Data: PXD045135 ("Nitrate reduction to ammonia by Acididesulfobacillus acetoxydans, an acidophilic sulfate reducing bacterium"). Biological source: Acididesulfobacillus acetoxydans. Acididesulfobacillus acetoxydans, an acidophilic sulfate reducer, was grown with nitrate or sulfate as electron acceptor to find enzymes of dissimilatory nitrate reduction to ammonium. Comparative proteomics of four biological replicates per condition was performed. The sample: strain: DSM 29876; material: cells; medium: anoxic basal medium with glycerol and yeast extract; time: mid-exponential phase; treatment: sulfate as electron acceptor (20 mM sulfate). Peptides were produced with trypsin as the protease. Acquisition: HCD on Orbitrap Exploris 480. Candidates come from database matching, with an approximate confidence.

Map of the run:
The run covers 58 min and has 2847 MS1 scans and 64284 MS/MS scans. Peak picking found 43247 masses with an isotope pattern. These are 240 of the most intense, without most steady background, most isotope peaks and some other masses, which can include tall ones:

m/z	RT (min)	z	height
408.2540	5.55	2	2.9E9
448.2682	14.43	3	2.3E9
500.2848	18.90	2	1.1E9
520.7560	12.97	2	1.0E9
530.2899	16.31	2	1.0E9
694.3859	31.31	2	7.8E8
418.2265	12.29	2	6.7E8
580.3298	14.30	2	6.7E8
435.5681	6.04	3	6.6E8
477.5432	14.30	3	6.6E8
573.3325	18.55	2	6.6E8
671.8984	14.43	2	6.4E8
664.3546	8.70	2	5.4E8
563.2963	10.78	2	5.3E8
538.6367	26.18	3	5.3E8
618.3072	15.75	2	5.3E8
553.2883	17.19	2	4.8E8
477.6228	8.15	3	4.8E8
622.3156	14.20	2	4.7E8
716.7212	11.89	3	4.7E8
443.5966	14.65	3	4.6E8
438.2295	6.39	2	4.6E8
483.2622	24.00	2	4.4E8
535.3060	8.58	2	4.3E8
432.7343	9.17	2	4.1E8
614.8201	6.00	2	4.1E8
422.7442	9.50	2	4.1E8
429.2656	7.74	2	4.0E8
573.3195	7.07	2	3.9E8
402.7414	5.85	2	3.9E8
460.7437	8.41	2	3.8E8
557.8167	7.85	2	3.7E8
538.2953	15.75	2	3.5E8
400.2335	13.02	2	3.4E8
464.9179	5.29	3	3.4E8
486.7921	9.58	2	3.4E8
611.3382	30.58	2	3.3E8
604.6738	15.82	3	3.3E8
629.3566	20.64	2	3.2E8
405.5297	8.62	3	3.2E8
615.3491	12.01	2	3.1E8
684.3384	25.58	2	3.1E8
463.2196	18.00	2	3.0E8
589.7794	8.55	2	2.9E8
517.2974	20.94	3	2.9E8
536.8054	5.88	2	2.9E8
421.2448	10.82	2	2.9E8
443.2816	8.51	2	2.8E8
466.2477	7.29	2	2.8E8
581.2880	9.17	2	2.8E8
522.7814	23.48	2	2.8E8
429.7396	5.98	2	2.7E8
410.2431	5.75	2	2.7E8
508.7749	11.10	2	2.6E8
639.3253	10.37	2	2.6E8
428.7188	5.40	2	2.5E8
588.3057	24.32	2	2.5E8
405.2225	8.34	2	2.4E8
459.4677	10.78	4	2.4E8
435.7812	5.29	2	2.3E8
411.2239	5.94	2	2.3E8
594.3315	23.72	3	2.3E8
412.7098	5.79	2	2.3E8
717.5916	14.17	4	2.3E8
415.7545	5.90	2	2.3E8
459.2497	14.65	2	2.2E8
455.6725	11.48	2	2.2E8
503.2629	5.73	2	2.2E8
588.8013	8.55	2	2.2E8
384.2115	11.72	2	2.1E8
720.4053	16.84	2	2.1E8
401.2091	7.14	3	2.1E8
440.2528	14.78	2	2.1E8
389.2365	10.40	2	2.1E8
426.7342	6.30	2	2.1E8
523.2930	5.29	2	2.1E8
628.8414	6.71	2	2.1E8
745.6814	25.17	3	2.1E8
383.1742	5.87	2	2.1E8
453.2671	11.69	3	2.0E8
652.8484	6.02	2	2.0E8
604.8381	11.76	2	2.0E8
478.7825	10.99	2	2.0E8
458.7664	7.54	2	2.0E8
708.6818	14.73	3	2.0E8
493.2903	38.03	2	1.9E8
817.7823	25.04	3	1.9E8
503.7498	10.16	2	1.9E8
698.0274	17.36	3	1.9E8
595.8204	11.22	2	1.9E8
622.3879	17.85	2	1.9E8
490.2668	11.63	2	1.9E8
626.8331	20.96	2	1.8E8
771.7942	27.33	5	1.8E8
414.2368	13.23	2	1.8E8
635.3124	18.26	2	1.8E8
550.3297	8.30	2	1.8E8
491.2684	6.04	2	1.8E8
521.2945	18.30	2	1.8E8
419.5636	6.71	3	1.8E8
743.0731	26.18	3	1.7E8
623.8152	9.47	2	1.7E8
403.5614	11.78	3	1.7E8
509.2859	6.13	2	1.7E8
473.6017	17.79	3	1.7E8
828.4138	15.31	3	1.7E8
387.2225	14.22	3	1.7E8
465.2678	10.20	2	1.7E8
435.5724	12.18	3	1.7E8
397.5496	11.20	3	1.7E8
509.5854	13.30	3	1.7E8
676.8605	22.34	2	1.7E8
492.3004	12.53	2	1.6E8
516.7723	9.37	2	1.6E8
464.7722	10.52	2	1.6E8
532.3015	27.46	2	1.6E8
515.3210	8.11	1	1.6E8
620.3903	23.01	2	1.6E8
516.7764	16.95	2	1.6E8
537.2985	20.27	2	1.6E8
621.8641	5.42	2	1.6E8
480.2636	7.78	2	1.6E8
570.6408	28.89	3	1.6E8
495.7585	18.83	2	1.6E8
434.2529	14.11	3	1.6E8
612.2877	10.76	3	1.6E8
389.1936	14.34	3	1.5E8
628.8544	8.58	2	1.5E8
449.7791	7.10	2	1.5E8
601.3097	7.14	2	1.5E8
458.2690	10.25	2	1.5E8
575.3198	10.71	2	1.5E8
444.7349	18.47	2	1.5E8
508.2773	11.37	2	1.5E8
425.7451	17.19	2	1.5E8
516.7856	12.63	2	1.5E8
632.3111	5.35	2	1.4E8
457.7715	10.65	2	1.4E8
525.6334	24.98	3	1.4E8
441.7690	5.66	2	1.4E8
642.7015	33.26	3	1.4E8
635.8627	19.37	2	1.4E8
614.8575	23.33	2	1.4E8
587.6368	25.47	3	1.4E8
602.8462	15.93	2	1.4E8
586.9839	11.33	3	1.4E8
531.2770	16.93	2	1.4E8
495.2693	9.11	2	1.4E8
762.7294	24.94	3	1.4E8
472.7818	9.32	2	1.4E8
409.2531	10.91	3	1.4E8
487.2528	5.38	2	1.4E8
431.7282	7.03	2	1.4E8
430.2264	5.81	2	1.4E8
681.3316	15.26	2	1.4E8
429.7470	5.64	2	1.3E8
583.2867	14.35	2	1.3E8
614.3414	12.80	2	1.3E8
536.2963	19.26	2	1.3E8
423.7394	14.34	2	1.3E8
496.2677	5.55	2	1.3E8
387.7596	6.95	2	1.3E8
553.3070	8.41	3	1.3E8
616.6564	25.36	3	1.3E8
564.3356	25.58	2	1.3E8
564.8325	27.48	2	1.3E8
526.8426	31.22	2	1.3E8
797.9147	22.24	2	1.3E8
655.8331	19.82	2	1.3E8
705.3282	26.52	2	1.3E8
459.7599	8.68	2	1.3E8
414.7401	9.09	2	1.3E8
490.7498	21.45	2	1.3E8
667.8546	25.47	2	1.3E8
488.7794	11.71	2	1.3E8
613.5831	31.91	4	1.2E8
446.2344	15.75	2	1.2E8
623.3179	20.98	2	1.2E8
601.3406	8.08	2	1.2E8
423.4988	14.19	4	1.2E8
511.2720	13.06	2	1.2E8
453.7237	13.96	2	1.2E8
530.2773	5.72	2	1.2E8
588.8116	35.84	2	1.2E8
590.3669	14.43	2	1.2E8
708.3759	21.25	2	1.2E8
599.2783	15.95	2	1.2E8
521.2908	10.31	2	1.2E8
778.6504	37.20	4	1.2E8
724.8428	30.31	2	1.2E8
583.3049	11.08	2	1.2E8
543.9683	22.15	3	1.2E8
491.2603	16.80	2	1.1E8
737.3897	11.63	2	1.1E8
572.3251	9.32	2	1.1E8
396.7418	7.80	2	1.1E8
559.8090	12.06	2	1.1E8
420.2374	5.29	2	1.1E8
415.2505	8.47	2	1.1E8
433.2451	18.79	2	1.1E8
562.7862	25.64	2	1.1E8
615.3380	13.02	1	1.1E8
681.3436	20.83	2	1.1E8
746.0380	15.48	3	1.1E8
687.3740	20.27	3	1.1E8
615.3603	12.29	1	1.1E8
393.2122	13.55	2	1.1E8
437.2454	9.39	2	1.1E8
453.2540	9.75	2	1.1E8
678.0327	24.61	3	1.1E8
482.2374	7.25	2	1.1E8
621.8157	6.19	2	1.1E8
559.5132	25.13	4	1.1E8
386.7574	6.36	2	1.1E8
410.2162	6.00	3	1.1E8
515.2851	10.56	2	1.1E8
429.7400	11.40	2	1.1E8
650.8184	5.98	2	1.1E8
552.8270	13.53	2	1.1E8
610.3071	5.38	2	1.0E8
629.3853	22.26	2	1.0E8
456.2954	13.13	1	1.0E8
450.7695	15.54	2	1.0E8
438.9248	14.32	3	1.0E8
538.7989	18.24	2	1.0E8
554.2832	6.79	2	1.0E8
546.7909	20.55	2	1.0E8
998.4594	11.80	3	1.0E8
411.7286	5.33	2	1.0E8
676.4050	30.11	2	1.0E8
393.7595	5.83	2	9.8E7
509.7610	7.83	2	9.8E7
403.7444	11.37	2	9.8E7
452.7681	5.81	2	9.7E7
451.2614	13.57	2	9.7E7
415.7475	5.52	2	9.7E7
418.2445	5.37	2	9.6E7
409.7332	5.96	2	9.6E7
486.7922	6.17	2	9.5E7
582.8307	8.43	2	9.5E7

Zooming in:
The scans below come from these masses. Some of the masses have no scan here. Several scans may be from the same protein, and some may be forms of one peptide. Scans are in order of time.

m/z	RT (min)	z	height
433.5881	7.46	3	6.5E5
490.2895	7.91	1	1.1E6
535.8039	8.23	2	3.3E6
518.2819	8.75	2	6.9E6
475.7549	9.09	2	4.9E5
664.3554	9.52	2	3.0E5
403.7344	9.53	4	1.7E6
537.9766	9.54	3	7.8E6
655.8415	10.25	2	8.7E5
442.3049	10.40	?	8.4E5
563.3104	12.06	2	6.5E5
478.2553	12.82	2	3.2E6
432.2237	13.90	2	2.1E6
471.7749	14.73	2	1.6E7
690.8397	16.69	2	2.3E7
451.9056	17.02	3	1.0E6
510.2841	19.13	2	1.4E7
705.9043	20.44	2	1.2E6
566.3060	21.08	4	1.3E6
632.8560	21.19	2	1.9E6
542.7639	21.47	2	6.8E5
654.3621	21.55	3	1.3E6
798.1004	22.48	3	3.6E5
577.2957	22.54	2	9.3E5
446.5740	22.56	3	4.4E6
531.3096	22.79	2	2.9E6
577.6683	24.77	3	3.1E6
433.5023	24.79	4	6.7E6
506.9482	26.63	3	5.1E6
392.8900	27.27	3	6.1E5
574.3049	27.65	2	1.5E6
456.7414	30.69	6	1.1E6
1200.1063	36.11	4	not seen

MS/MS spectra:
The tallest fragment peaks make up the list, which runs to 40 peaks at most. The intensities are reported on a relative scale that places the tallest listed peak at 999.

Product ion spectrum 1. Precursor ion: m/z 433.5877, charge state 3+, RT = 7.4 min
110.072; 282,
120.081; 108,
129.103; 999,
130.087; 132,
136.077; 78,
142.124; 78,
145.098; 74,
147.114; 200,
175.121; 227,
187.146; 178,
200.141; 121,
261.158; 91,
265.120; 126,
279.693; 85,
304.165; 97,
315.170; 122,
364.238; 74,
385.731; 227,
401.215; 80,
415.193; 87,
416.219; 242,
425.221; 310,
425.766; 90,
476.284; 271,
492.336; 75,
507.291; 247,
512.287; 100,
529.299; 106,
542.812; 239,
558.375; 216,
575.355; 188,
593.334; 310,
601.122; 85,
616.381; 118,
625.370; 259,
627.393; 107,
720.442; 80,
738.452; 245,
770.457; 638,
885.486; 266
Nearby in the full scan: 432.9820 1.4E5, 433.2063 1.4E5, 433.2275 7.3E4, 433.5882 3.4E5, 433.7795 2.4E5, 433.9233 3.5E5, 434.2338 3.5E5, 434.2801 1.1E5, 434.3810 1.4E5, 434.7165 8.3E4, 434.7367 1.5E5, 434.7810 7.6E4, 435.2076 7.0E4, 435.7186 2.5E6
Potential peptides: {"LTAKDPDALRAK": "almost certain"}
Labelled peaks: 129.103: y(1)-H2O, 130.087: y(1)-NH3, 147.114: y(1), 187.146: a(2), 200.141: y(2)-H2O, 279.693: y(5)^2+, 315.170: internal AKD, 385.731: y(7)^2+, 416.219: internal TAKD, 507.291: y(9)^2+, 529.299: b(5), 542.812: y(10)^2+, 558.375: y(5), 593.334: y(11)^2+, 770.457: y(7), 885.486: y(8)
Probably co-isolated: KLIHVEK (2+, m/z 433.78): 492.336: b(4), 512.287: y(4), 625.370: y(5), 720.442: b(6), 738.452: y(6)

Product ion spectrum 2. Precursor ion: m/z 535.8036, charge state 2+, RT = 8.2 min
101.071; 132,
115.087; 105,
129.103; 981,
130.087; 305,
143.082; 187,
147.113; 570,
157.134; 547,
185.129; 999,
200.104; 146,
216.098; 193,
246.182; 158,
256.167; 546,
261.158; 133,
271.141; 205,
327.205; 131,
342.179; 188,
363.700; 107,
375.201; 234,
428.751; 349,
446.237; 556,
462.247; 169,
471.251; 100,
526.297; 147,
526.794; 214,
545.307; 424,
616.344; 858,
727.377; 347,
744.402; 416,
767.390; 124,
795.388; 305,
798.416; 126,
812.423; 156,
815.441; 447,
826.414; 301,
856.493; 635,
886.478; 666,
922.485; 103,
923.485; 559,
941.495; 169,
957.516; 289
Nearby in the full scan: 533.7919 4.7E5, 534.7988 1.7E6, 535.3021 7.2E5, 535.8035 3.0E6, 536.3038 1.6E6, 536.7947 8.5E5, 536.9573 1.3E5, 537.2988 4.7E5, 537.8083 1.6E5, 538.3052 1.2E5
Potential peptides: {"LAAAQAVANNK": "almost certain"}
Labelled peaks: 101.071: immonium Q, 115.087: internal AA-CO, 129.103: y(1)-H2O, 130.087: y(1)-NH3, 143.082: internal AA, 147.113: y(1), 157.134: a(2), 185.129: b(2), 200.104: internal AQ, 256.167: b(3), 261.158: y(2), 271.141: internal AAQ, 327.205: b(4), 342.179: internal AAAQ, 375.201: y(3), 446.237: y(4), 526.297: b(6), 526.794: p-H2O^2+, 545.307: y(5), 616.344: y(6), 727.377: y(7)-NH3, 744.402: y(7), 798.416: y(8)-NH3, 815.441: y(8), 886.478: y(9), 957.516: y(10)

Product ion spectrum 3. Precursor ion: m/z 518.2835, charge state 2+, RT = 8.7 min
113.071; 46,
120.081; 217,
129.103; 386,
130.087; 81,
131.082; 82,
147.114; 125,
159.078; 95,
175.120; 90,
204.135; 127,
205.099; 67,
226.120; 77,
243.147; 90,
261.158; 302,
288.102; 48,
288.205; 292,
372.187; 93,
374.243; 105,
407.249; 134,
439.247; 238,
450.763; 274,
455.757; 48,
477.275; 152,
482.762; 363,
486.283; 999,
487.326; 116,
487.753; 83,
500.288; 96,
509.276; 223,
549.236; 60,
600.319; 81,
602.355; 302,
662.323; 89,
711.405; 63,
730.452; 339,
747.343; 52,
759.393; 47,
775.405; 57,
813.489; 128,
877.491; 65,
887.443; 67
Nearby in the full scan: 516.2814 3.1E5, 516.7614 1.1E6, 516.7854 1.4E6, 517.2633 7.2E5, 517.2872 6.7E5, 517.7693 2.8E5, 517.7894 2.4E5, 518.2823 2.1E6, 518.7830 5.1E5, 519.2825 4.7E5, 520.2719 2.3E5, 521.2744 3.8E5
Potential peptides: {"ASM(+15.99)KDLLGGK": "almost certain"}
Labelled peaks: 129.103: y(1)-H2O, 130.087: y(1)-NH3, 131.082: a(2), 147.114: y(1), 159.078: b(2), 204.135: y(2), 243.147: y(3)-H2O, 261.158: y(3), 288.102: b(3)-H2O, 374.243: y(4), 407.249: y(8)-CH4SO^2+, 439.247: y(8)^2+, 450.763: y(9)-CH4SO^2+, 482.762: y(9)^2+, 486.283: p-CH4SO^2+, 487.326: y(5), 509.276: p-H2O^2+, 549.236: b(5), 602.355: y(6), 662.323: b(6), 711.405: b(7)-CH4SO, 730.452: y(7), 775.405: b(7), 813.489: y(8)-CH4SO, 877.491: y(8)

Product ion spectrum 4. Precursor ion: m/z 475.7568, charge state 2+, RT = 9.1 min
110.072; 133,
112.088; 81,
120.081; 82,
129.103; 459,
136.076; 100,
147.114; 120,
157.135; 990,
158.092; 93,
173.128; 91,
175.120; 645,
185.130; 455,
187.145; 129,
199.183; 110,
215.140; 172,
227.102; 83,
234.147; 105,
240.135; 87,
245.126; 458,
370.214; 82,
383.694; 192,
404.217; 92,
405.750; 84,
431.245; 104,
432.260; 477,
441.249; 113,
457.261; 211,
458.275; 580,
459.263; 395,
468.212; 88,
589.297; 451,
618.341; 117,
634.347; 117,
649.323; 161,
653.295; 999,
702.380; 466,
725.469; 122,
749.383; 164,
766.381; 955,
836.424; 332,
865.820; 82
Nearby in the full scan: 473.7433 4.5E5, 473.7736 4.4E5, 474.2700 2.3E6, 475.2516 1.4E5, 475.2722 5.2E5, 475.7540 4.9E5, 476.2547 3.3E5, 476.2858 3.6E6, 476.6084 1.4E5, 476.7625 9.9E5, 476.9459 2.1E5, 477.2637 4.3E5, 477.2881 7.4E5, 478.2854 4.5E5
Potential peptides: {"ALLGQM(+15.99)SSK": "almost certain"}
Labelled peaks: 129.103: y(1)-H2O, 147.114: y(1), 157.135: a(2), 185.130: b(2), 234.147: y(2), 383.694: y(7)^2+, 404.217: y(4)-CH4SO, 468.212: y(4), 589.297: y(6)-CH4SO, 653.295: y(6), 702.380: y(7)-CH4SO, 766.381: y(7)

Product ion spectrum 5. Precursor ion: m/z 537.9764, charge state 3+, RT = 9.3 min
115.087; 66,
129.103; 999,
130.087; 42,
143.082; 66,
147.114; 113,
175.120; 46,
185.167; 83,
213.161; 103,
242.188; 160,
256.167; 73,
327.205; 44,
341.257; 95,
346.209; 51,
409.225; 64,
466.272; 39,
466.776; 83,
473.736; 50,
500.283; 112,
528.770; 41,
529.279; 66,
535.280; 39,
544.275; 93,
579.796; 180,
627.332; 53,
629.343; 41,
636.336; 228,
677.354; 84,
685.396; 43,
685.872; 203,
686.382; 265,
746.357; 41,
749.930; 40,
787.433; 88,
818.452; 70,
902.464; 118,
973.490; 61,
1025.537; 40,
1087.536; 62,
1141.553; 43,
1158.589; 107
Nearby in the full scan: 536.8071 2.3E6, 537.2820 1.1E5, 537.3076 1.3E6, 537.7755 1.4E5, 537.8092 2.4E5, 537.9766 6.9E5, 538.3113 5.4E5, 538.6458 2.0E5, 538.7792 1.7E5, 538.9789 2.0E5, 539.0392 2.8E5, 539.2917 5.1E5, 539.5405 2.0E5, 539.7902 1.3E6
Potential peptides: {"LKVLANADTPKDAQK": "almost certain"}
Labelled peaks: 129.103: y(1)-H2O, 130.087: y(1)-NH3, 147.114: y(1), 185.167: internal VL-CO, 213.161: internal VL, 242.188: b(2), 327.205: internal TPK, 341.257: b(3), 346.209: y(3), 500.283: y(14)^3+, 535.280: y(10)-H2O^2+, 544.275: y(10)^2+, 579.796: y(11)^2+, 627.332: y(12)-H2O^2+, 636.336: y(12)^2+, 677.354: y(13)-NH3^2+, 685.872: y(13)^2+, 686.382: y(6), 749.930: y(14)^2+, 787.433: y(7), 902.464: y(8), 973.490: y(9), 1087.536: y(10), 1141.553: y(11)-NH3, 1158.589: y(11)

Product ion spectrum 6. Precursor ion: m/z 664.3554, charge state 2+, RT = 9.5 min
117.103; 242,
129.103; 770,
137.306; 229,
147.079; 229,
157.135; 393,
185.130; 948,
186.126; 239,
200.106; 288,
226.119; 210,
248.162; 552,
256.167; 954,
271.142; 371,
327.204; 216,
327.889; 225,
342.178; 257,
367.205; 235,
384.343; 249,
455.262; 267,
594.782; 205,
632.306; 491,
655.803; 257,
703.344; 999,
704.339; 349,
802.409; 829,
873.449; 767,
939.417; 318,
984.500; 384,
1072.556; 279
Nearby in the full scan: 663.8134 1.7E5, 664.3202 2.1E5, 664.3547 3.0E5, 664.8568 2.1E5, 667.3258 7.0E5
Relative to scan 2, this peptide measures about 257.10 Da heavier. Recurring here: scan 2's b(2), b(3) and b(4). Shifted by that mass: that scan's y(3) to 632.306 (y(5) here), y(4) to 703.344 (y(6) here), y(5) to 802.409 (y(7) here), y(6) to 873.449 (y(8) here), y(8) to 1072.556 (y(10) here).
Potential peptides: {"LAAAQAVANNKEQ": "almost certain"}
Labelled peaks: 147.079: y(1), 157.135: a(2), 185.130: b(2), 200.106: internal AQ, 256.167: b(3), 271.142: internal AAQ, 327.204: b(4), 342.178: internal AAAQ, 455.262: b(5), 632.306: y(5), 703.344: y(6), 802.409: y(7), 873.449: y(8), 984.500: y(9)-NH3, 1072.556: y(10)

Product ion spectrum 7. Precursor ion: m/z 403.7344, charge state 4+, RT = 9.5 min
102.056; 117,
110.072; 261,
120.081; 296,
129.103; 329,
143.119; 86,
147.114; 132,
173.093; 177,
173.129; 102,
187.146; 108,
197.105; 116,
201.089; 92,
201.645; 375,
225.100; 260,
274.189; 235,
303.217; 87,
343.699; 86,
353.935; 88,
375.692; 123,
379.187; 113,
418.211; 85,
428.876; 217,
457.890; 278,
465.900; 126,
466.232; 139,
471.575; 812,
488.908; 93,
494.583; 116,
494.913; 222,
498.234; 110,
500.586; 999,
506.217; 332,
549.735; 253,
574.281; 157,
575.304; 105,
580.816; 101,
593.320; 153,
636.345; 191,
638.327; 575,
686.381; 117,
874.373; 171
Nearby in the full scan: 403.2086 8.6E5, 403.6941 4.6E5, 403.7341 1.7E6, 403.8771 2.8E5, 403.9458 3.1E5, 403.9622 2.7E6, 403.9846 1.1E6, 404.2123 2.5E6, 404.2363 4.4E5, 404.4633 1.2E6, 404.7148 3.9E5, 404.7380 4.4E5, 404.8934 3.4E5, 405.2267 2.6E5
Same neutral mass as scan 5, at another charge and at about the same time. Shared peaks include scan 5's y(1), y(6) and y(12)^2+.
Potential peptides: {"LKVLANADTPKDAQK": "about even"}
Labelled peaks: 129.103: y(1)-H2O, 147.114: y(1), 343.699: y(6)^2+, 636.345: y(12)^2+, 686.381: y(6)

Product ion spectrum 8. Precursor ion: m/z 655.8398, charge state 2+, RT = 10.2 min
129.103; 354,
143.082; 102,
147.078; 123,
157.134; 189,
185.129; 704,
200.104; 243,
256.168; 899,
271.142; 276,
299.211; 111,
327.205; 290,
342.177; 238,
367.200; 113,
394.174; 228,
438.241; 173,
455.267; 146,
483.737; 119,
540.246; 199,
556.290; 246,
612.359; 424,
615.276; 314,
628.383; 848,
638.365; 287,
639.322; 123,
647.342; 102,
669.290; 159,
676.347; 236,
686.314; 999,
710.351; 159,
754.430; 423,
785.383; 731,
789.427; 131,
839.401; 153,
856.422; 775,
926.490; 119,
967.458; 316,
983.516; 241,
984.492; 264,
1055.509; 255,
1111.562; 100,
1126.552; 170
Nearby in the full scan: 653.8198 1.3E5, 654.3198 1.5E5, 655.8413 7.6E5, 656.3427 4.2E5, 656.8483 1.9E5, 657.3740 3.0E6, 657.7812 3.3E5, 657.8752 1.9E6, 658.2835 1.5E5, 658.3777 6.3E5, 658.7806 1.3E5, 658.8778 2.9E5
Potential peptides: {"LAAAQAVANN(-17.03)KEQ": "less likely", "LAAAQAVAN(-17.03)NKEQ": "less likely"}
Labelled peaks under the best match: 143.082: internal AA, 147.078: y(1), 157.134: a(2), 185.129: b(2), 200.104: internal AQ, 256.168: b(3), 271.142: internal AAQ, 299.211: a(4), 327.205: b(4), 342.177: internal AAAQ, 438.241: b(5)-NH3, 455.267: b(5), 483.737: y(9)-H2O^2+, 615.276: y(5), 669.290: y(6)-NH3, 686.314: y(6), 785.383: y(7), 839.401: y(8)-NH3, 856.422: y(8), 967.458: y(9)-NH3, 984.492: y(9), 1055.509: y(10), 1126.552: y(11)

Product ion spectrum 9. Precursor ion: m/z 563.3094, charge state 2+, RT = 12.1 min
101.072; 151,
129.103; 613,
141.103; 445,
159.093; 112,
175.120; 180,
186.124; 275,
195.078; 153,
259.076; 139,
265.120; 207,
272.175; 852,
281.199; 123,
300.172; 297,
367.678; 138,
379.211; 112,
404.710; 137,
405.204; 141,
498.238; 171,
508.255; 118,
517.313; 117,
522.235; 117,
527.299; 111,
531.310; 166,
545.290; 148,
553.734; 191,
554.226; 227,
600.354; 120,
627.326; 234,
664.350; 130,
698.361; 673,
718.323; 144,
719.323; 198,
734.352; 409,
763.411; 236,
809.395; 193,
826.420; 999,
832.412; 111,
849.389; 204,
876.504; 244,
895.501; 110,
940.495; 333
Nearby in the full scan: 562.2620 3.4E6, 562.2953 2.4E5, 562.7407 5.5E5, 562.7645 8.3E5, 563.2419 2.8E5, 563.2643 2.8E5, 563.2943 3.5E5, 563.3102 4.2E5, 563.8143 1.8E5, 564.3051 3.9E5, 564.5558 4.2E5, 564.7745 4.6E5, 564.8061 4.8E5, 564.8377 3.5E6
Potential peptides: {"GKLYM(+15.99)LQTR": "almost certain"}
Labelled peaks: 101.072: immonium Q, 175.120: y(1), 186.124: b(2), 281.199: b(3)-H2O, 405.204: y(6)-H2O^2+, 517.313: y(4), 531.310: p-CH4SO^2+, 600.354: y(5)-CH4SO, 664.350: y(5), 763.411: y(6)-CH4SO, 876.504: y(7)-CH4SO, 940.495: y(7)

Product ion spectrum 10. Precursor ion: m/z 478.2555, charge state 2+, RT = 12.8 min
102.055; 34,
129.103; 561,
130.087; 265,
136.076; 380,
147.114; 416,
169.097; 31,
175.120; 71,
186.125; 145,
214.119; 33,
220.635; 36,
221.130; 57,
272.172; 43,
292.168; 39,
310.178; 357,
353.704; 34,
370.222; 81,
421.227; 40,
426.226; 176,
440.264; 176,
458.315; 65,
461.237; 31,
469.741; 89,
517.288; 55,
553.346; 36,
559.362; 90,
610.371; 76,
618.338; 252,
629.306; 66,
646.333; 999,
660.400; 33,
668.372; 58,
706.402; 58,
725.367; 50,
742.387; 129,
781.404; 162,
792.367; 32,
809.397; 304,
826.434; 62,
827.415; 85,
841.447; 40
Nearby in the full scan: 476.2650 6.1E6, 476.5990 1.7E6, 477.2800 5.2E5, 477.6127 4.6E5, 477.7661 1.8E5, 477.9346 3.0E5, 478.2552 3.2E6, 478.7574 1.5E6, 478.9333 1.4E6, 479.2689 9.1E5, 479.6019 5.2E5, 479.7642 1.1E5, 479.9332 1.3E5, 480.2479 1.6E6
Potential peptides: {"NVRFEYK": "almost certain"}
Labelled peaks: 102.055: immonium E, 129.103: y(1)-H2O, 130.087: y(1)-NH3, 136.076: immonium Y, 147.114: y(1), 186.125: a(2), 214.119: b(2), 292.168: y(2)-H2O, 310.178: y(2), 370.222: b(3), 421.227: y(6)^2+, 469.741: p-NH3^2+, 517.288: b(4), 618.338: a(5), 629.306: b(5)-NH3, 646.333: b(5), 725.367: y(5)-NH3, 742.387: y(5), 781.404: a(6), 792.367: b(6)-NH3, 809.397: b(6), 841.447: y(6)

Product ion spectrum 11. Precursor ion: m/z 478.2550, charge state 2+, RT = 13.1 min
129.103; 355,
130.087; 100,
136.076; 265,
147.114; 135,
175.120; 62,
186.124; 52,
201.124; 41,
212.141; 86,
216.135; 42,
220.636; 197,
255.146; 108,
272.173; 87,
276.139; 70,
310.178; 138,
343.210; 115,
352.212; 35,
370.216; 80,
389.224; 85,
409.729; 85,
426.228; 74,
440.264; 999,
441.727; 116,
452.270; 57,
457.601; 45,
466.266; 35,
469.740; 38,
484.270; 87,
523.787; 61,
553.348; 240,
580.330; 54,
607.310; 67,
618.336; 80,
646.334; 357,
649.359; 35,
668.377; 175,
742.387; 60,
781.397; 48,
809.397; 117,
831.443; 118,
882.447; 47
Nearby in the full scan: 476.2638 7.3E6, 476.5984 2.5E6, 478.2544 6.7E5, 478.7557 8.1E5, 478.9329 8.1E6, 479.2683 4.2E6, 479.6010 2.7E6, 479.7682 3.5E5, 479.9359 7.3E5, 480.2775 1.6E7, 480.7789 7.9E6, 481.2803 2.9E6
The same precursor as scan 10 and at about the same time. Recurring here: that scan's b(3), b(5), b(6), y(1), y(2) and y(5).
Potential peptides: {"NVRFEYK": "highly likely"}
Labelled peaks: 129.103: y(1)-H2O, 130.087: y(1)-NH3, 136.076: immonium Y, 147.114: y(1), 186.124: a(2), 310.178: y(2), 352.212: b(3)-H2O, 370.216: b(3), 469.740: p-NH3^2+, 618.336: a(5), 646.334: b(5), 742.387: y(5), 781.397: a(6), 809.397: b(6)
Probably co-isolated: M(+15.99)KISKYDLPAPR (3+, m/z 478.93): 175.120: y(1), 272.173: y(2), 276.139: b(2), 343.210: y(3), 389.224: b(3), 440.264: y(4), 553.348: y(5), 668.377: y(6), 831.443: y(7), 882.447: b(7)

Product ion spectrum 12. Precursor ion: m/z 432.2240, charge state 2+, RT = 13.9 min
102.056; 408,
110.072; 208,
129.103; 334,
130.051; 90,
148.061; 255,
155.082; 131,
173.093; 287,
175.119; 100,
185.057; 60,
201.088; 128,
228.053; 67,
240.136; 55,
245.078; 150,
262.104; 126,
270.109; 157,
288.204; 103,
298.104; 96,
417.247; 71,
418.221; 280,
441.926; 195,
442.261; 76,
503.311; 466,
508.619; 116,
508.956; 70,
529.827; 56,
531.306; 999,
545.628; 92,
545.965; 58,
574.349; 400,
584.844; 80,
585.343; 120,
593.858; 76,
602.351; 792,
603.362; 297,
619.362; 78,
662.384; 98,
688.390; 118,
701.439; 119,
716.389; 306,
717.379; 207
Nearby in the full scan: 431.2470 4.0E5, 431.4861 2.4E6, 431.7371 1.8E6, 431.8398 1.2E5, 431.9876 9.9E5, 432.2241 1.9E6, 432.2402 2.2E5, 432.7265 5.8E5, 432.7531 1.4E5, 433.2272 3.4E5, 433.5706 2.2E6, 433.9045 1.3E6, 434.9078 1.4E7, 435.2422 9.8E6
Potential peptides: {"RFGGLANE": "almost certain"}
Labelled peaks: 102.056: immonium E, 130.051: y(1)-H2O, 148.061: y(1), 245.078: y(2)-NH3, 262.104: y(2), 418.221: b(4), 503.311: a(5), 531.306: b(5), 688.390: a(7), 716.389: b(7)

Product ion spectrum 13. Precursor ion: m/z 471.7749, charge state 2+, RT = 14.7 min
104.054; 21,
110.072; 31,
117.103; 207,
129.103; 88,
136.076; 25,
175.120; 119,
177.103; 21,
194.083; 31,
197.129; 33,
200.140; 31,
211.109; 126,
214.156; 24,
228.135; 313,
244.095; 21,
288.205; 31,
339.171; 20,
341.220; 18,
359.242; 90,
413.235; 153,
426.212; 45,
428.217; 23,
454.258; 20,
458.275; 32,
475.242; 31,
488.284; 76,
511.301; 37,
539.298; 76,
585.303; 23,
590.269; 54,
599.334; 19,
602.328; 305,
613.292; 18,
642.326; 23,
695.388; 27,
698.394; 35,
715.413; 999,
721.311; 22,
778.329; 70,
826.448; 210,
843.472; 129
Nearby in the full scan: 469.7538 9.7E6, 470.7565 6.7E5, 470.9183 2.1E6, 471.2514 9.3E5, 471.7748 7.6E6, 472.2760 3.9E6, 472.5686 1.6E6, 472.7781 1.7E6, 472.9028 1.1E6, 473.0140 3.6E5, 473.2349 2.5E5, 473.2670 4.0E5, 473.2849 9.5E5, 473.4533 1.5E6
Potential peptides: {"VQLNEAIR": "almost certain"}
Labelled peaks: 175.120: y(1), 200.140: a(2), 211.109: b(2)-NH3, 228.135: b(2), 244.095: internal NE, 288.205: y(2), 341.220: b(3), 359.242: y(3), 413.235: y(7)-H2O^2+, 428.217: internal LNEA, 488.284: y(4), 585.303: y(5)-NH3, 602.328: y(5), 715.413: y(6), 826.448: y(7)-NH3, 843.472: y(7)
Probably co-isolated: RPDGIVGMDYHR (3+, m/z 472.57): 426.212: b(4), 475.242: y(3), 539.298: b(5), 590.269: y(4), 695.388: b(7), 721.311: y(5), 778.329: y(6)

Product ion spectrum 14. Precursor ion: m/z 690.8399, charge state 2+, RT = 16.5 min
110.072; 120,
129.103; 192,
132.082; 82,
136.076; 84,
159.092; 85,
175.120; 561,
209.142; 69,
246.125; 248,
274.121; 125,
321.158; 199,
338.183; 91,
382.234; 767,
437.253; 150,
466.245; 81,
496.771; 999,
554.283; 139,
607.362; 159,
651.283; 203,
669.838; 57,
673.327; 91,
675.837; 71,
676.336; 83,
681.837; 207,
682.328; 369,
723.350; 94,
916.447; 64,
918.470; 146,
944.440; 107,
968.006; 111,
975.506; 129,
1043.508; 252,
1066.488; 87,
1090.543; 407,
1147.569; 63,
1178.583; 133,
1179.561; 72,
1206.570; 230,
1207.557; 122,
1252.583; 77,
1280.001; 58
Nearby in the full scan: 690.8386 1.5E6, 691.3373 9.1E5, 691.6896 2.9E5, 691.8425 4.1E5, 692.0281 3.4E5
Potential peptides: {"SWDNDRAVVYR": "almost certain"}
Labelled peaks: 136.076: immonium Y, 159.092: immonium W, 175.120: y(1), 246.125: a(2), 274.121: b(2), 321.158: y(2)-NH3, 338.183: y(2), 382.234: y(6)^2+, 437.253: y(3), 496.771: y(8)^2+, 554.283: y(9)^2+, 607.362: y(5), 681.837: p-H2O^2+, 682.328: p-NH3^2+, 944.440: b(8), 975.506: y(8)-NH3, 1043.508: b(9), 1090.543: y(9)-NH3, 1206.570: b(10)

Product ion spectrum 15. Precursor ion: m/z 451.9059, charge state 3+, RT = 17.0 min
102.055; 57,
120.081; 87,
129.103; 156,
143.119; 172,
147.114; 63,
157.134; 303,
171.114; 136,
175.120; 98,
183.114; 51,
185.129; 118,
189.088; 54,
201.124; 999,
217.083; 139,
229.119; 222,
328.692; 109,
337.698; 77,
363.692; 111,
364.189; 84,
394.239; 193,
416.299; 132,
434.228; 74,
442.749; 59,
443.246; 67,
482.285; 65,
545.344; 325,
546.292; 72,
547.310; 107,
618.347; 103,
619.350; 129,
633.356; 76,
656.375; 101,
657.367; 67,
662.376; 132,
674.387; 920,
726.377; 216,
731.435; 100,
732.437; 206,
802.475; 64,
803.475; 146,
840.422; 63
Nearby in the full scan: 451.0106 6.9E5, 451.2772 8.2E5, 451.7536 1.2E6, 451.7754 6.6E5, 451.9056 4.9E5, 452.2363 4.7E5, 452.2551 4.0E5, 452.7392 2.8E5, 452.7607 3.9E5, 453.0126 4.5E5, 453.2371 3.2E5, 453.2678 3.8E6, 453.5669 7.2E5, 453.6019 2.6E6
Potential peptides: {"ALSELNPM(+15.99)LGHR": "highly likely"}
Labelled peaks: 102.055: immonium E, 157.134: a(2), 175.120: y(1), 185.129: b(2), 363.692: y(6)^2+, 482.285: y(4), 662.376: y(6)-CH4SO, 726.377: y(6), 840.422: y(7)
Probably co-isolated: VALALTEGK (2+, m/z 451.27): 147.114: y(1), 171.114: b(2), 434.228: y(4), 547.310: y(5), 618.347: y(6), 731.435: y(7), 802.475: y(8)

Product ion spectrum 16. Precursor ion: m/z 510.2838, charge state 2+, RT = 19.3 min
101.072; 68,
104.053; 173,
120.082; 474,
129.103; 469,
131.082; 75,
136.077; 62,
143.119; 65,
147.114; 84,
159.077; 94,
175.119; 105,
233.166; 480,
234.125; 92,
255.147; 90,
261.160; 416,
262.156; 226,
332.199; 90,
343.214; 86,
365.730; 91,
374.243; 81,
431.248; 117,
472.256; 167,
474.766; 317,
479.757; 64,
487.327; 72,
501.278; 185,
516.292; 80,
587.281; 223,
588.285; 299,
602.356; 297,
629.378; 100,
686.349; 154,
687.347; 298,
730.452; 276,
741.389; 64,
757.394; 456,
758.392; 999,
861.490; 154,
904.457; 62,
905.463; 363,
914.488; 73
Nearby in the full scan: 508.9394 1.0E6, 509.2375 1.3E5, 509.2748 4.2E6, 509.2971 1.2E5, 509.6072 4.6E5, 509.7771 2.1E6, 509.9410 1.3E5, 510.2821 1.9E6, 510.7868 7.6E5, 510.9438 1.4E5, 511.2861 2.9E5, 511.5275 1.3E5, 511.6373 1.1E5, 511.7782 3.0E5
Relative to scan 3, the neutral mass is about 16.00 Da lighter. Recurring here: scan 3's b(2), y(1), y(3), y(4), y(5), y(6) and y(7). Moved by the same mass, divided by the ion's charge: that scan's y(8) to 861.490, y(8)^2+ to 431.248, y(9)^2+ to 474.766.
Potential peptides: {"ASMKDLLGGK": "almost certain"}
Labelled peaks: 104.053: immonium M, 129.103: y(1)-H2O, 131.082: a(2), 147.114: y(1), 159.077: b(2), 261.160: y(3), 365.730: y(7)^2+, 374.243: y(4), 431.248: y(8)^2+, 474.766: y(9)^2+, 487.327: y(5), 501.278: p-H2O^2+, 602.356: y(6), 730.452: y(7), 861.490: y(8)
Probably co-isolated: IFAVDEAPR (2+, m/z 509.27): 175.119: y(1), 332.199: b(3), 343.214: y(3), 472.256: y(4), 587.281: y(5), 686.349: y(6), 757.394: y(7), 904.457: y(8)

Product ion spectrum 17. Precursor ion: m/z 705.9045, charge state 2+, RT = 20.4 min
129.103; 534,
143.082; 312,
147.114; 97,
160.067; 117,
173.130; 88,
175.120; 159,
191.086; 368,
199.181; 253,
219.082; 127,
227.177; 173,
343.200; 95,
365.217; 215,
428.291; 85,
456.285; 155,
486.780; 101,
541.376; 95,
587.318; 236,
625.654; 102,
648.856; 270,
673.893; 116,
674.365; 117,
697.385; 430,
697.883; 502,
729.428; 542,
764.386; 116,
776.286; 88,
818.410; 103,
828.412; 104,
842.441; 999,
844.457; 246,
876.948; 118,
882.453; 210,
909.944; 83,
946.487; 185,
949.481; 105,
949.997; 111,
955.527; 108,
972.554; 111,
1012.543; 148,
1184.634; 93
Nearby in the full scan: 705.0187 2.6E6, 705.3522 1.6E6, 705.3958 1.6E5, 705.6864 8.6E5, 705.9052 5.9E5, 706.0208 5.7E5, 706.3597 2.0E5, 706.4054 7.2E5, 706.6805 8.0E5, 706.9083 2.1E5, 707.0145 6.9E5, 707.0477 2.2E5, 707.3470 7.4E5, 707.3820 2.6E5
Potential peptides: {"LLATGLPASPGAASGK": "highly likely"}
Labelled peaks: 129.103: y(1)-H2O, 147.114: y(1), 199.181: a(2), 227.177: b(2), 343.200: internal LATG, 428.291: a(5), 456.285: b(5), 587.318: y(7), 842.441: y(10), 955.527: y(11), 1012.543: y(12), 1184.634: y(14)

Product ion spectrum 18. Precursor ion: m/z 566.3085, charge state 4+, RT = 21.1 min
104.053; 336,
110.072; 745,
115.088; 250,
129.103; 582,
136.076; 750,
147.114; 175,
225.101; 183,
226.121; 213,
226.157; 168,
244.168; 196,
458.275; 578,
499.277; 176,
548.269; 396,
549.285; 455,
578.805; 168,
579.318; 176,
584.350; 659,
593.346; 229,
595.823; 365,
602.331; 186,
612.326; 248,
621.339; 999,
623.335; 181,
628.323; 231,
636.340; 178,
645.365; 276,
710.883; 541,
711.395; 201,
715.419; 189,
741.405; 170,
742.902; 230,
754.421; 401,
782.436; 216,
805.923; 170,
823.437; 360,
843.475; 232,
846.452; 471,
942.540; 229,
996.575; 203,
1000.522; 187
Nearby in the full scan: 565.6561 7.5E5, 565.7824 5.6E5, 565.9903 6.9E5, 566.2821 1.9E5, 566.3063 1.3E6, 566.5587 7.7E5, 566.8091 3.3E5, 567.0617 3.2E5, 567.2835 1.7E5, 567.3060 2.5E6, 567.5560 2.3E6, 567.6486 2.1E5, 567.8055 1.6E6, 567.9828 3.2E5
Against scan 13, this peptide measures about 1319.67 Da heavier. The peaks in common include scan 13's y(5), y(6) and y(7).
Potential peptides: {"HSTGKPFPQDPKVQLNEAIR": "highly likely"}
Labelled peaks: 110.072: immonium H, 225.101: b(2), 548.269: b(10)^2+, 584.350: y(10)^2+, 602.331: y(5), 715.419: y(6), 754.421: y(13)^2+, 843.475: y(7), 942.540: y(8)
Probably co-isolated: RSTIYPQMVGHTIAVHDGRK (4+, m/z 567.31): 147.114: y(1), 458.275: b(4), 612.326: y(5), 621.339: b(5), 711.395: y(6), 782.436: y(7), 846.452: b(7)

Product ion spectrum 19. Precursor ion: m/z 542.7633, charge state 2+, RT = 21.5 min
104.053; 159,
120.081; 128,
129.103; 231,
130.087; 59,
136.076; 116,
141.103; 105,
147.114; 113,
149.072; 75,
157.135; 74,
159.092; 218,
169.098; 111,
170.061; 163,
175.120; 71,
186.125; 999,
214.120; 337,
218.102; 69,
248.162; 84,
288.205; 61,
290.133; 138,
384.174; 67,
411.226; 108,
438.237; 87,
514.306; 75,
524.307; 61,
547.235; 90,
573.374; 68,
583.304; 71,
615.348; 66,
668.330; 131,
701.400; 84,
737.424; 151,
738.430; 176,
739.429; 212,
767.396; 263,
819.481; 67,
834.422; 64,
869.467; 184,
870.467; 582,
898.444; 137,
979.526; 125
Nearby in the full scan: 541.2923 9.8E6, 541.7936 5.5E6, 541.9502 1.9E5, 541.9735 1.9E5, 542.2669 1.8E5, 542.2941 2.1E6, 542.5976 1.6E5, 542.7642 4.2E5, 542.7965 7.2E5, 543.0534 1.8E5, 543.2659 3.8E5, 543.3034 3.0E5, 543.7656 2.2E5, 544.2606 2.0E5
Potential peptides: {"WMVTEYQK": "almost certain"}
Labelled peaks: 104.053: immonium M, 129.103: y(1)-H2O, 130.087: y(1)-NH3, 136.076: immonium Y, 147.114: y(1), 159.092: immonium W, 290.133: a(2), 438.237: y(3), 668.330: y(5), 767.396: y(6), 898.444: y(7)
Probably co-isolated: NVMGGVLYTK (2+, m/z 541.29): 214.120: b(2), 248.162: y(2), 411.226: y(3), 524.307: y(4), 737.424: y(7), 834.422: b(8)

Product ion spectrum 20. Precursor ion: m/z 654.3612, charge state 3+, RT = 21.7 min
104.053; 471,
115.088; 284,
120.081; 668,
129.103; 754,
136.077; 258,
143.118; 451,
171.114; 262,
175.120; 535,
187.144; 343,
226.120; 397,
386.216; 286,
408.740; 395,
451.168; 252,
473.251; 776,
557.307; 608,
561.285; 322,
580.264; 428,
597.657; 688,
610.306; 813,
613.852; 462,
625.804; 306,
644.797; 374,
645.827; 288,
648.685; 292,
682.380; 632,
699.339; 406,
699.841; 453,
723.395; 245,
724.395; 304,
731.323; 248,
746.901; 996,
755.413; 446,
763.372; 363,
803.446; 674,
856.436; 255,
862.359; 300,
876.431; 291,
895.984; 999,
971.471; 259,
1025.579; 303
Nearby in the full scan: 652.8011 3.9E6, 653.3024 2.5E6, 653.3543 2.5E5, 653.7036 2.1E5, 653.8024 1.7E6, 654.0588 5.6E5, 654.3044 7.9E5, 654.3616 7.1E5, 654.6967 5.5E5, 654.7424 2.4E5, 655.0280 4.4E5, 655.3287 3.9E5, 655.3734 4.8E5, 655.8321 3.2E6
Potential peptides: {"AVGQIEHLPAEARTELAR": "almost certain"}
Labelled peaks: 143.118: a(2), 171.114: b(2), 175.120: y(1), 408.740: y(7)^2+, 557.307: y(10)^2+, 597.657: y(16)^3+, 613.852: y(11)^2+, 648.685: p-NH3^3+, 682.380: y(12)^2+, 746.901: y(13)^2+, 803.446: y(14)^2+, 895.984: y(16)^2+
Probably co-isolated: FGMDMIHSPNR (2+, m/z 652.80): 386.216: y(3), 451.168: b(4), 473.251: y(4), 610.306: y(5), 723.395: y(6)

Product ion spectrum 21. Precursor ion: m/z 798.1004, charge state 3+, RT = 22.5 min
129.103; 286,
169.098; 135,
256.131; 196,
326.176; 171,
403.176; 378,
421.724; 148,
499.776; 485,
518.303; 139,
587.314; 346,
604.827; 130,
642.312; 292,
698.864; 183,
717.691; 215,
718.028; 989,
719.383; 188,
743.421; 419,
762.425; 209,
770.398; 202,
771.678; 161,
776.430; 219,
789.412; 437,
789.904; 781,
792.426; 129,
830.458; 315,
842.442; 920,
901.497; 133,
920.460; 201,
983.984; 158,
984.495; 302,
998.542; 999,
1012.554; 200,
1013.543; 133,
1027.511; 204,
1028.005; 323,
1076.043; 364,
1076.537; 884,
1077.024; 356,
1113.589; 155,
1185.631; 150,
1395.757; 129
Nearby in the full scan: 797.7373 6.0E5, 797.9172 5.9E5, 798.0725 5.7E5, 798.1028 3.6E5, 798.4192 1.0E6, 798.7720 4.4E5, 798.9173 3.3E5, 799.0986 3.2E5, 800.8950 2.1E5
Relative to scan 17, the neutral mass is about 981.48 Da heavier. Shared peaks include that scan's y(7), y(10) and y(12).
Potential peptides: {"RMDPAAKPDLLATGLPASPGAASGK": "highly likely"}
Labelled peaks: 129.103: y(1)-H2O, 256.131: internal PAS, 403.176: b(3), 421.724: y(10)^2+, 587.314: y(7), 604.827: b(11)^2+, 642.312: b(6), 719.383: b(14)^2+, 770.398: b(7), 792.426: p-NH3^3+, 842.442: y(10), 1012.554: y(12), 1113.589: y(13)

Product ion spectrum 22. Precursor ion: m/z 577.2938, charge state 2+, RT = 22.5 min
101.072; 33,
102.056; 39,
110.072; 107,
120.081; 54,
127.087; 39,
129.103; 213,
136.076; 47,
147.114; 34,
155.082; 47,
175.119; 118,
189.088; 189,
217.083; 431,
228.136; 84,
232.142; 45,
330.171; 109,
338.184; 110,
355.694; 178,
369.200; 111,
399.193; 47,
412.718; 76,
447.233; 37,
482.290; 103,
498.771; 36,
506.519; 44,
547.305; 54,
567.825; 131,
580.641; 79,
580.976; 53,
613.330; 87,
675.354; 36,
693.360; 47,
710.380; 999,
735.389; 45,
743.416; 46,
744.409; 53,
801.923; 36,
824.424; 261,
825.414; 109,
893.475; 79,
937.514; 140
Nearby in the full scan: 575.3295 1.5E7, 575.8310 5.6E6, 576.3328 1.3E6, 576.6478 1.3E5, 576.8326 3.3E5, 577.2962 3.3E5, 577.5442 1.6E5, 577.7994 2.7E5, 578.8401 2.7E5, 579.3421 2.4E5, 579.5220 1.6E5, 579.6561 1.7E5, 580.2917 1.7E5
Potential peptides: {"SELNPMLGHR": "almost certain"}
Labelled peaks: 102.056: immonium E, 110.072: immonium H, 175.119: y(1), 189.088: a(2), 217.083: b(2), 228.136: internal LN, 330.171: b(3), 355.694: y(6)^2+, 369.200: y(3), 412.718: y(7)^2+, 482.290: y(4), 613.330: y(5), 693.360: y(6)-NH3, 710.380: y(6), 824.424: y(7), 937.514: y(8)

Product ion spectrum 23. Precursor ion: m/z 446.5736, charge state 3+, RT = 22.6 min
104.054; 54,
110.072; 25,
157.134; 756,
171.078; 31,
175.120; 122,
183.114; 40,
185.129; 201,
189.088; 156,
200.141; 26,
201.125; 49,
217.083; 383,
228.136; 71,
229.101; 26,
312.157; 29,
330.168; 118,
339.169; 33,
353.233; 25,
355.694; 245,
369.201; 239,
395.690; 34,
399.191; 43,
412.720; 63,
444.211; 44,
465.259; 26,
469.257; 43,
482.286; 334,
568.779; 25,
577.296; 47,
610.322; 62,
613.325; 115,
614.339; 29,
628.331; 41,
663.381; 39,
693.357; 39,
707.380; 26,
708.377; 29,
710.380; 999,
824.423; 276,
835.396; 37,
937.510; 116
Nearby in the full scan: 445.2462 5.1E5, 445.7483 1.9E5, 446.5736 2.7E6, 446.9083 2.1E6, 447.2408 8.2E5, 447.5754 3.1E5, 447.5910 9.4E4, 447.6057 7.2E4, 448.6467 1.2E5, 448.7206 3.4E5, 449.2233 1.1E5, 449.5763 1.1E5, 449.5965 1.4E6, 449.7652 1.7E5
Compared with scan 15, this peptide measures about 16.00 Da lighter. The peaks in common include scan 15's b(2), y(1) and y(4). Moved by the same mass, divided by the ion's charge: that scan's y(6) to 710.380, y(6)^2+ to 355.694, y(7) to 824.423.
Potential peptides: {"ALSELNPMLGHR": "almost certain"}
Labelled peaks: 104.054: immonium M, 110.072: immonium H, 157.134: a(2), 175.120: y(1), 183.114: internal LS-H2O, 185.129: b(2), 189.088: internal SE-CO, 200.141: internal LN-CO, 201.125: internal LS, 217.083: internal SE, 228.136: internal LN, 229.101: internal PM, 312.157: internal LSE-H2O, 330.168: internal LSE, 355.694: y(6)^2+, 369.201: y(3), 412.720: y(7)^2+, 444.211: internal SELN, 465.259: y(4)-NH3, 469.257: y(8)^2+, 482.286: y(4), 568.779: y(10)-NH3^2+, 577.296: y(10)^2+, 610.322: b(6)-H2O, 613.325: y(5), 628.331: b(6), 693.357: y(6)-NH3, 707.380: b(7)-H2O, 710.380: y(6), 824.423: y(7), 937.510: y(8)

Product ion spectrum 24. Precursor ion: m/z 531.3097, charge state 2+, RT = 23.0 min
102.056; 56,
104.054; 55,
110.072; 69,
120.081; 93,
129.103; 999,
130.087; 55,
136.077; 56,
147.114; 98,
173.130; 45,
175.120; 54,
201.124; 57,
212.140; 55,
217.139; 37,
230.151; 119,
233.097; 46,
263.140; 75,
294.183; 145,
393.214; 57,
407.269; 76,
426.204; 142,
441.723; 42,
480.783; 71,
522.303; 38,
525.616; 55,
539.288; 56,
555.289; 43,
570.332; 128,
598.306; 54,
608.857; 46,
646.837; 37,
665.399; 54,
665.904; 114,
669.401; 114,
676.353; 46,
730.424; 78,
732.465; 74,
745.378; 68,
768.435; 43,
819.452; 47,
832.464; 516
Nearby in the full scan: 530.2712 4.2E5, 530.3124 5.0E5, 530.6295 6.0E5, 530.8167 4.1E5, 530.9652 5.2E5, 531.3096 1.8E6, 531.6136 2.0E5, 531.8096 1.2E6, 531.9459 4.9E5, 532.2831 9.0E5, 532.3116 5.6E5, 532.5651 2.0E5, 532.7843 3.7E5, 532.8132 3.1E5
Potential peptides: {"TKYVYLFK": "almost certain"}
Labelled peaks: 120.081: immonium F, 129.103: y(1)-H2O, 130.087: y(1)-NH3, 136.077: immonium Y, 147.114: y(1), 212.140: b(2)-H2O, 230.151: b(2), 263.140: internal YV, 294.183: y(2), 393.214: b(3), 407.269: y(3), 426.204: internal YVY, 480.783: y(7)^2+, 522.303: p-H2O^2+, 539.288: internal YVYL, 570.332: y(4), 669.401: y(5), 768.435: b(6), 832.464: y(6)

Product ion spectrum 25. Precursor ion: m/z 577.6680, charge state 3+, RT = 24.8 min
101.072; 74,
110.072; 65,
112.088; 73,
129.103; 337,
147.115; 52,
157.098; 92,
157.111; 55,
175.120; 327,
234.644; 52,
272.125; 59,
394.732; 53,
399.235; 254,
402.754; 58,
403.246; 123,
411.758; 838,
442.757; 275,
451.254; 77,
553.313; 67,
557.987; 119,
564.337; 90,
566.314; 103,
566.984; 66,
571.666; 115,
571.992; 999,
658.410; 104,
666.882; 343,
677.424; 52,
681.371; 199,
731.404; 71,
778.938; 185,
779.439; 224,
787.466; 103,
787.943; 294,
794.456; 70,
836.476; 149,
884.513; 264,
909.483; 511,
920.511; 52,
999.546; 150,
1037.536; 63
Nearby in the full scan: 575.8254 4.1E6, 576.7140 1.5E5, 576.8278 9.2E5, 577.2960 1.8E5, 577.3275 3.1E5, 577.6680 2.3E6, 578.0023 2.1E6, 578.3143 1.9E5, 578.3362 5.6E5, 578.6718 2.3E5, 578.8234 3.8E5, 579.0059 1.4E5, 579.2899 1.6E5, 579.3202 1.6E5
Potential peptides: {"RIEPGQLDQLLHRR": "almost certain"}
Labelled peaks: 101.072: immonium Q, 110.072: immonium H, 112.088: immonium R-NH3, 175.120: y(1), 234.644: y(3)^2+, 399.235: b(3), 403.246: y(6)-NH3^2+, 411.758: y(6)^2+, 451.254: y(3)-NH3, 553.313: b(5), 564.337: y(4)-NH3, 571.666: p-H2O^3+, 571.992: p-NH3^3+, 666.882: y(11)^2+, 677.424: y(5)-NH3, 681.371: b(6), 731.404: y(12)^2+, 778.938: b(13)^2+, 779.439: y(13)-NH3^2+, 787.943: y(13)^2+, 794.456: b(7), 909.483: b(8), 920.511: y(7)-NH3, 1037.536: b(9)

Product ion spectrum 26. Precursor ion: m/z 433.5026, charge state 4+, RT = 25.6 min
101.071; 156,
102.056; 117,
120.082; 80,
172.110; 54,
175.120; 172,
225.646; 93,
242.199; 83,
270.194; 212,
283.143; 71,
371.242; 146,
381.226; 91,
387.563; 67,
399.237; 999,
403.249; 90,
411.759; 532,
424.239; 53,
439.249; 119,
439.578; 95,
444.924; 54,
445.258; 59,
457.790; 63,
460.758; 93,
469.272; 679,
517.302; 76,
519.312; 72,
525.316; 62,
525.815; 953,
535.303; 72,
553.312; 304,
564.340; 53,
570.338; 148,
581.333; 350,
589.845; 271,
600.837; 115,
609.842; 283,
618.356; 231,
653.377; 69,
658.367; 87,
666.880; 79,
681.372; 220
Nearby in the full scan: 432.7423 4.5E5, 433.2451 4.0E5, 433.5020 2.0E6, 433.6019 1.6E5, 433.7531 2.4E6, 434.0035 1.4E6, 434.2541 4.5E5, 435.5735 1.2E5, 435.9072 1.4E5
Same neutral mass as scan 25, at another charge. The peaks in common include scan 25's b(3), b(5), b(6), y(1), y(6)^2+ and y(11)^2+.
Potential peptides: {"RIEPGQLDQLLHRR": "almost certain"}
Labelled peaks: 101.071: immonium Q, 102.056: immonium E, 175.120: y(1), 242.199: a(2), 270.194: b(2), 283.143: internal PGQ, 371.242: a(3), 381.226: b(3)-H2O, 399.237: b(3), 403.249: y(6)-NH3^2+, 411.759: y(6)^2+, 444.924: y(11)^3+, 445.258: y(11)^3+ isotope, 460.758: y(7)-NH3^2+, 469.272: y(7)^2+, 517.302: y(8)-NH3^2+, 525.316: a(5), 525.815: y(8)^2+, 535.303: b(5)-H2O, 553.312: b(5), 564.340: y(4)-NH3, 581.333: y(9)-NH3^2+, 589.845: y(9)^2+, 609.842: y(10)-NH3^2+, 618.356: y(10)^2+, 653.377: a(6), 658.367: y(11)-NH3^2+, 666.880: y(11)^2+, 681.372: b(6)

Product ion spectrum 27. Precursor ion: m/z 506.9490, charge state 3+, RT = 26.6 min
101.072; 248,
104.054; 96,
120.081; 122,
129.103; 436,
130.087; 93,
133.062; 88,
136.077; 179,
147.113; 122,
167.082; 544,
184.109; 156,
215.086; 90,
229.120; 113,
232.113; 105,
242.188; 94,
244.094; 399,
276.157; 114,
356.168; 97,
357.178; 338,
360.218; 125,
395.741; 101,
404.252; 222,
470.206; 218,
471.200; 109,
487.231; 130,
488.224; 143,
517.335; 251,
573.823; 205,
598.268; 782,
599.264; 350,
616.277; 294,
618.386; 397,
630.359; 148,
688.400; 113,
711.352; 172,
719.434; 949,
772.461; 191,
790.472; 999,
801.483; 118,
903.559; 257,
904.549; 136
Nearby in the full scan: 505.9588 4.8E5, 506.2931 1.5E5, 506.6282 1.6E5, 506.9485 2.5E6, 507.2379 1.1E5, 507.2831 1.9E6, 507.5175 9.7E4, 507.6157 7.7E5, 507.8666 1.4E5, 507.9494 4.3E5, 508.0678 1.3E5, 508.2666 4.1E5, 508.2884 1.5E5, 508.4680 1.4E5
Potential peptides: {"QMLDQIATTLKEK": "almost certain"}
Labelled peaks: 101.072: a(1), 104.054: immonium M, 129.103: y(1)-H2O, 130.087: y(1)-NH3, 147.113: y(1), 229.120: internal LD, 232.113: a(2), 242.188: internal LK, 244.094: internal DQ, 276.157: y(2), 356.168: b(3)-NH3, 357.178: internal LDQ, 360.218: y(6)^2+, 395.741: y(7)^2+, 404.252: y(3), 470.206: b(4)-H2O, 471.200: b(4)-NH3, 488.224: b(4), 517.335: y(4), 573.823: y(10)^2+, 598.268: b(5)-H2O, 599.264: b(5)-NH3, 616.277: b(5), 618.386: y(5), 630.359: y(11)^2+, 711.352: b(6)-H2O, 719.434: y(6), 772.461: y(7)-H2O, 790.472: y(7), 903.559: y(8)

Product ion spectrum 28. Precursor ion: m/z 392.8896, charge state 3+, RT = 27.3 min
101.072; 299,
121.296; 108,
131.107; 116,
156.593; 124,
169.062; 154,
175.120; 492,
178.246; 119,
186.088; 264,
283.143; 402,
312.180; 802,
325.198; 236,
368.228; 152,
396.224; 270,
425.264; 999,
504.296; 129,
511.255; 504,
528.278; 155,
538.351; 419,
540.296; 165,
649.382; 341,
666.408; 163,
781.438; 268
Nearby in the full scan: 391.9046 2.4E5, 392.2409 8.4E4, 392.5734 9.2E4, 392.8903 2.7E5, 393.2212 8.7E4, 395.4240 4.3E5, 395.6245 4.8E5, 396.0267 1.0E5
Potential peptides: {"PGQLDQLLHR": "almost certain"}
Labelled peaks: 101.072: immonium Q, 156.593: y(2)^2+, 175.120: y(1), 186.088: internal GQ, 283.143: b(3), 312.180: y(2), 325.198: y(5)-NH3^2+, 368.228: a(4), 396.224: b(4), 425.264: y(3), 511.255: b(5), 538.351: y(4), 540.296: y(9)^2+, 649.382: y(5)-NH3, 666.408: y(5), 781.438: y(6)

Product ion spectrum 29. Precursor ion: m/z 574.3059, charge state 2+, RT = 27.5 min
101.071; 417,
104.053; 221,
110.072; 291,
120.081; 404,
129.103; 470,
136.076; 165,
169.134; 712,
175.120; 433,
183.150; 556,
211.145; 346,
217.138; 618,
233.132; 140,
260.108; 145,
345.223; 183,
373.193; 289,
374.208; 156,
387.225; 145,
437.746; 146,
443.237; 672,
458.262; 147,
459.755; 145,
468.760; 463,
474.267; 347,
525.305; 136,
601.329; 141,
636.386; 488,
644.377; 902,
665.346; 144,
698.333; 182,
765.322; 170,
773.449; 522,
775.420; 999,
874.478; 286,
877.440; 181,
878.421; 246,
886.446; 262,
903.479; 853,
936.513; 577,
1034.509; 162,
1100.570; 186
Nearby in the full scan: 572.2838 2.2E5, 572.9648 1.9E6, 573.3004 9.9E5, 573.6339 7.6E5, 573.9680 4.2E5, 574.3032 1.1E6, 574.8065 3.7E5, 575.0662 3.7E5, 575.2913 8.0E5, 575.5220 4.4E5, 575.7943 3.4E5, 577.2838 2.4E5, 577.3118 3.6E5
Potential peptides: {"LMQMAVELGR": "almost certain"}
Labelled peaks: 101.071: immonium Q, 104.053: immonium M, 175.120: y(1), 217.138: a(2), 260.108: internal MQ, 345.223: y(3), 373.193: b(3), 443.237: y(8)-H2O^2+, 474.267: y(4), 644.377: y(6), 775.420: y(7), 886.446: y(8)-NH3, 903.479: y(8), 1034.509: y(9)

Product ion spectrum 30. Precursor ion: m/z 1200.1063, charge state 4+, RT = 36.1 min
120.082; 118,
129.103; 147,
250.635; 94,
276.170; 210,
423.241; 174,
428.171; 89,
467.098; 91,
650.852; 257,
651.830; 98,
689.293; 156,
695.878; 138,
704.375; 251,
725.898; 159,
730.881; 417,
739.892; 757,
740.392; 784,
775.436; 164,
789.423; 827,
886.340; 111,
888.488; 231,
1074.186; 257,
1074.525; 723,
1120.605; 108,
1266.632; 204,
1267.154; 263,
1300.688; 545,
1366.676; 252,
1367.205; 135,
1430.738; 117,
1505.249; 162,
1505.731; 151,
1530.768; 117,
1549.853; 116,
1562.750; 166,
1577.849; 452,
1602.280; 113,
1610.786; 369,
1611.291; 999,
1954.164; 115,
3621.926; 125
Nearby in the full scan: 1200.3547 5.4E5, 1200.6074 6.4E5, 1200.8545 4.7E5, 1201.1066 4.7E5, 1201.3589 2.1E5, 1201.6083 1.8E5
Potential peptides: no peptide assigned

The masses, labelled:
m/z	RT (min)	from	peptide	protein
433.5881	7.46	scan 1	LTAKDPDALRAK	Pyruvate, phosphate dikinase (A0A8S0X7P4)
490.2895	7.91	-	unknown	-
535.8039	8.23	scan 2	LAAAQAVANNK	Pyruvate, phosphate dikinase (A0A8S0X7P4)
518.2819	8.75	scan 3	ASM(+15.99)KDLLGGK	Pyruvate, phosphate dikinase (A0A8S0X7P4)
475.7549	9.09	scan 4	ALLGQM(+15.99)SSK	ABC transporter, solute-binding protein (A0A8S0Y4U6)
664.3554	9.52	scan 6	LAAAQAVANNKEQ	Pyruvate, phosphate dikinase (A0A8S0X7P4)
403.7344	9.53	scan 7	LKVLANADTPKDAQK (uncertain)	Pyruvate, phosphate dikinase (A0A8S0X7P4), if the peptide is right
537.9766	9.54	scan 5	LKVLANADTPKDAQK	Pyruvate, phosphate dikinase (A0A8S0X7P4)
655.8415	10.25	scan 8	LAAAQAVANN(-17.03)KEQ (only a guess)	Pyruvate, phosphate dikinase (A0A8S0X7P4), if the peptide is right
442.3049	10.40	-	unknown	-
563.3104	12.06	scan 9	GKLYM(+15.99)LQTR	Pyruvate, phosphate dikinase (A0A8S0X7P4)
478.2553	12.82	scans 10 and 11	NVRFEYK	Pyruvate, phosphate dikinase (A0A8S0X7P4)
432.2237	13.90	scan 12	RFGGLANE	Isoprenyl transferase (A0A8S0X6I5)
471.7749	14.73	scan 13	VQLNEAIR	Pyruvate, phosphate dikinase (A0A8S0X7P4)
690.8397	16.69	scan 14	SWDNDRAVVYR	Pyruvate, phosphate dikinase (A0A8S0X7P4)
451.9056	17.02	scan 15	ALSELNPM(+15.99)LGHR	Pyruvate, phosphate dikinase (A0A8S0X7P4)
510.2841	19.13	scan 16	ASMKDLLGGK	Pyruvate, phosphate dikinase (A0A8S0X7P4)
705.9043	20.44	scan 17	LLATGLPASPGAASGK	Pyruvate, phosphate dikinase (A0A8S0X7P4)
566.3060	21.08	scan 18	HSTGKPFPQDPKVQLNEAIR	Pyruvate, phosphate dikinase (A0A8S0X7P4)
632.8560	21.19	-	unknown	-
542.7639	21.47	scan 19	WMVTEYQK	Pyruvate, phosphate dikinase (A0A8S0X7P4)
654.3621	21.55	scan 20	AVGQIEHLPAEARTELAR	Isoprenyl transferase (A0A8S0X6I5)
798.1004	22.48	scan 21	RMDPAAKPDLLATGLPASPGAASGK	Pyruvate, phosphate dikinase (A0A8S0X7P4)
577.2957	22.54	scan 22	SELNPMLGHR	Pyruvate, phosphate dikinase (A0A8S0X7P4)
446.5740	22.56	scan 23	ALSELNPMLGHR	Pyruvate, phosphate dikinase (A0A8S0X7P4)
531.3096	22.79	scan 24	TKYVYLFK	Pyruvate, phosphate dikinase (A0A8S0X7P4)
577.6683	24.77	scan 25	RIEPGQLDQLLHRR	Pyruvate, phosphate dikinase (A0A8S0X7P4)
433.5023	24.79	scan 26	RIEPGQLDQLLHRR	Pyruvate, phosphate dikinase (A0A8S0X7P4)
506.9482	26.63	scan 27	QMLDQIATTLKEK	ABC transporter, solute-binding protein (A0A8S0Y4U6)
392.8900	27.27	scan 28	PGQLDQLLHR	Pyruvate, phosphate dikinase (A0A8S0X7P4)
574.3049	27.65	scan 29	LMQMAVELGR	Pyruvate, phosphate dikinase (A0A8S0X7P4)
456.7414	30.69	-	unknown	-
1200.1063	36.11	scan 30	unknown	-

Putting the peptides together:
- Scans 1, 2, 3, 5, 6, 9, 10, 11, 13, 14, 15, 16, 17, 18, 19, 21, 22, 23, 24, 25, 26, 28 and 29: 19 peptides of Pyruvate, phosphate dikinase (DEACI_1288, A0A8S0X7P4). These scans cover residues 2-9, 13-22, 177-184, 188-207, 212-222, 327-335, 365-402, 530-544, 638-649, 658-669, 736-742, 815-824 and 868-880 of its 880 residues. Scans 7 and 8 may belong here too.
- Scans 4 and 27: 2 peptides of ABC transporter, solute-binding protein (DEACI_0476, A0A8S0Y4U6). These scans cover residues 418-439 of its 439 residues.
- Scans 12 and 20: 2 peptides of Isoprenyl transferase (DEACI_1765, A0A8S0X6I5). These scans cover residues 114-131 and 247-254 of its 254 residues.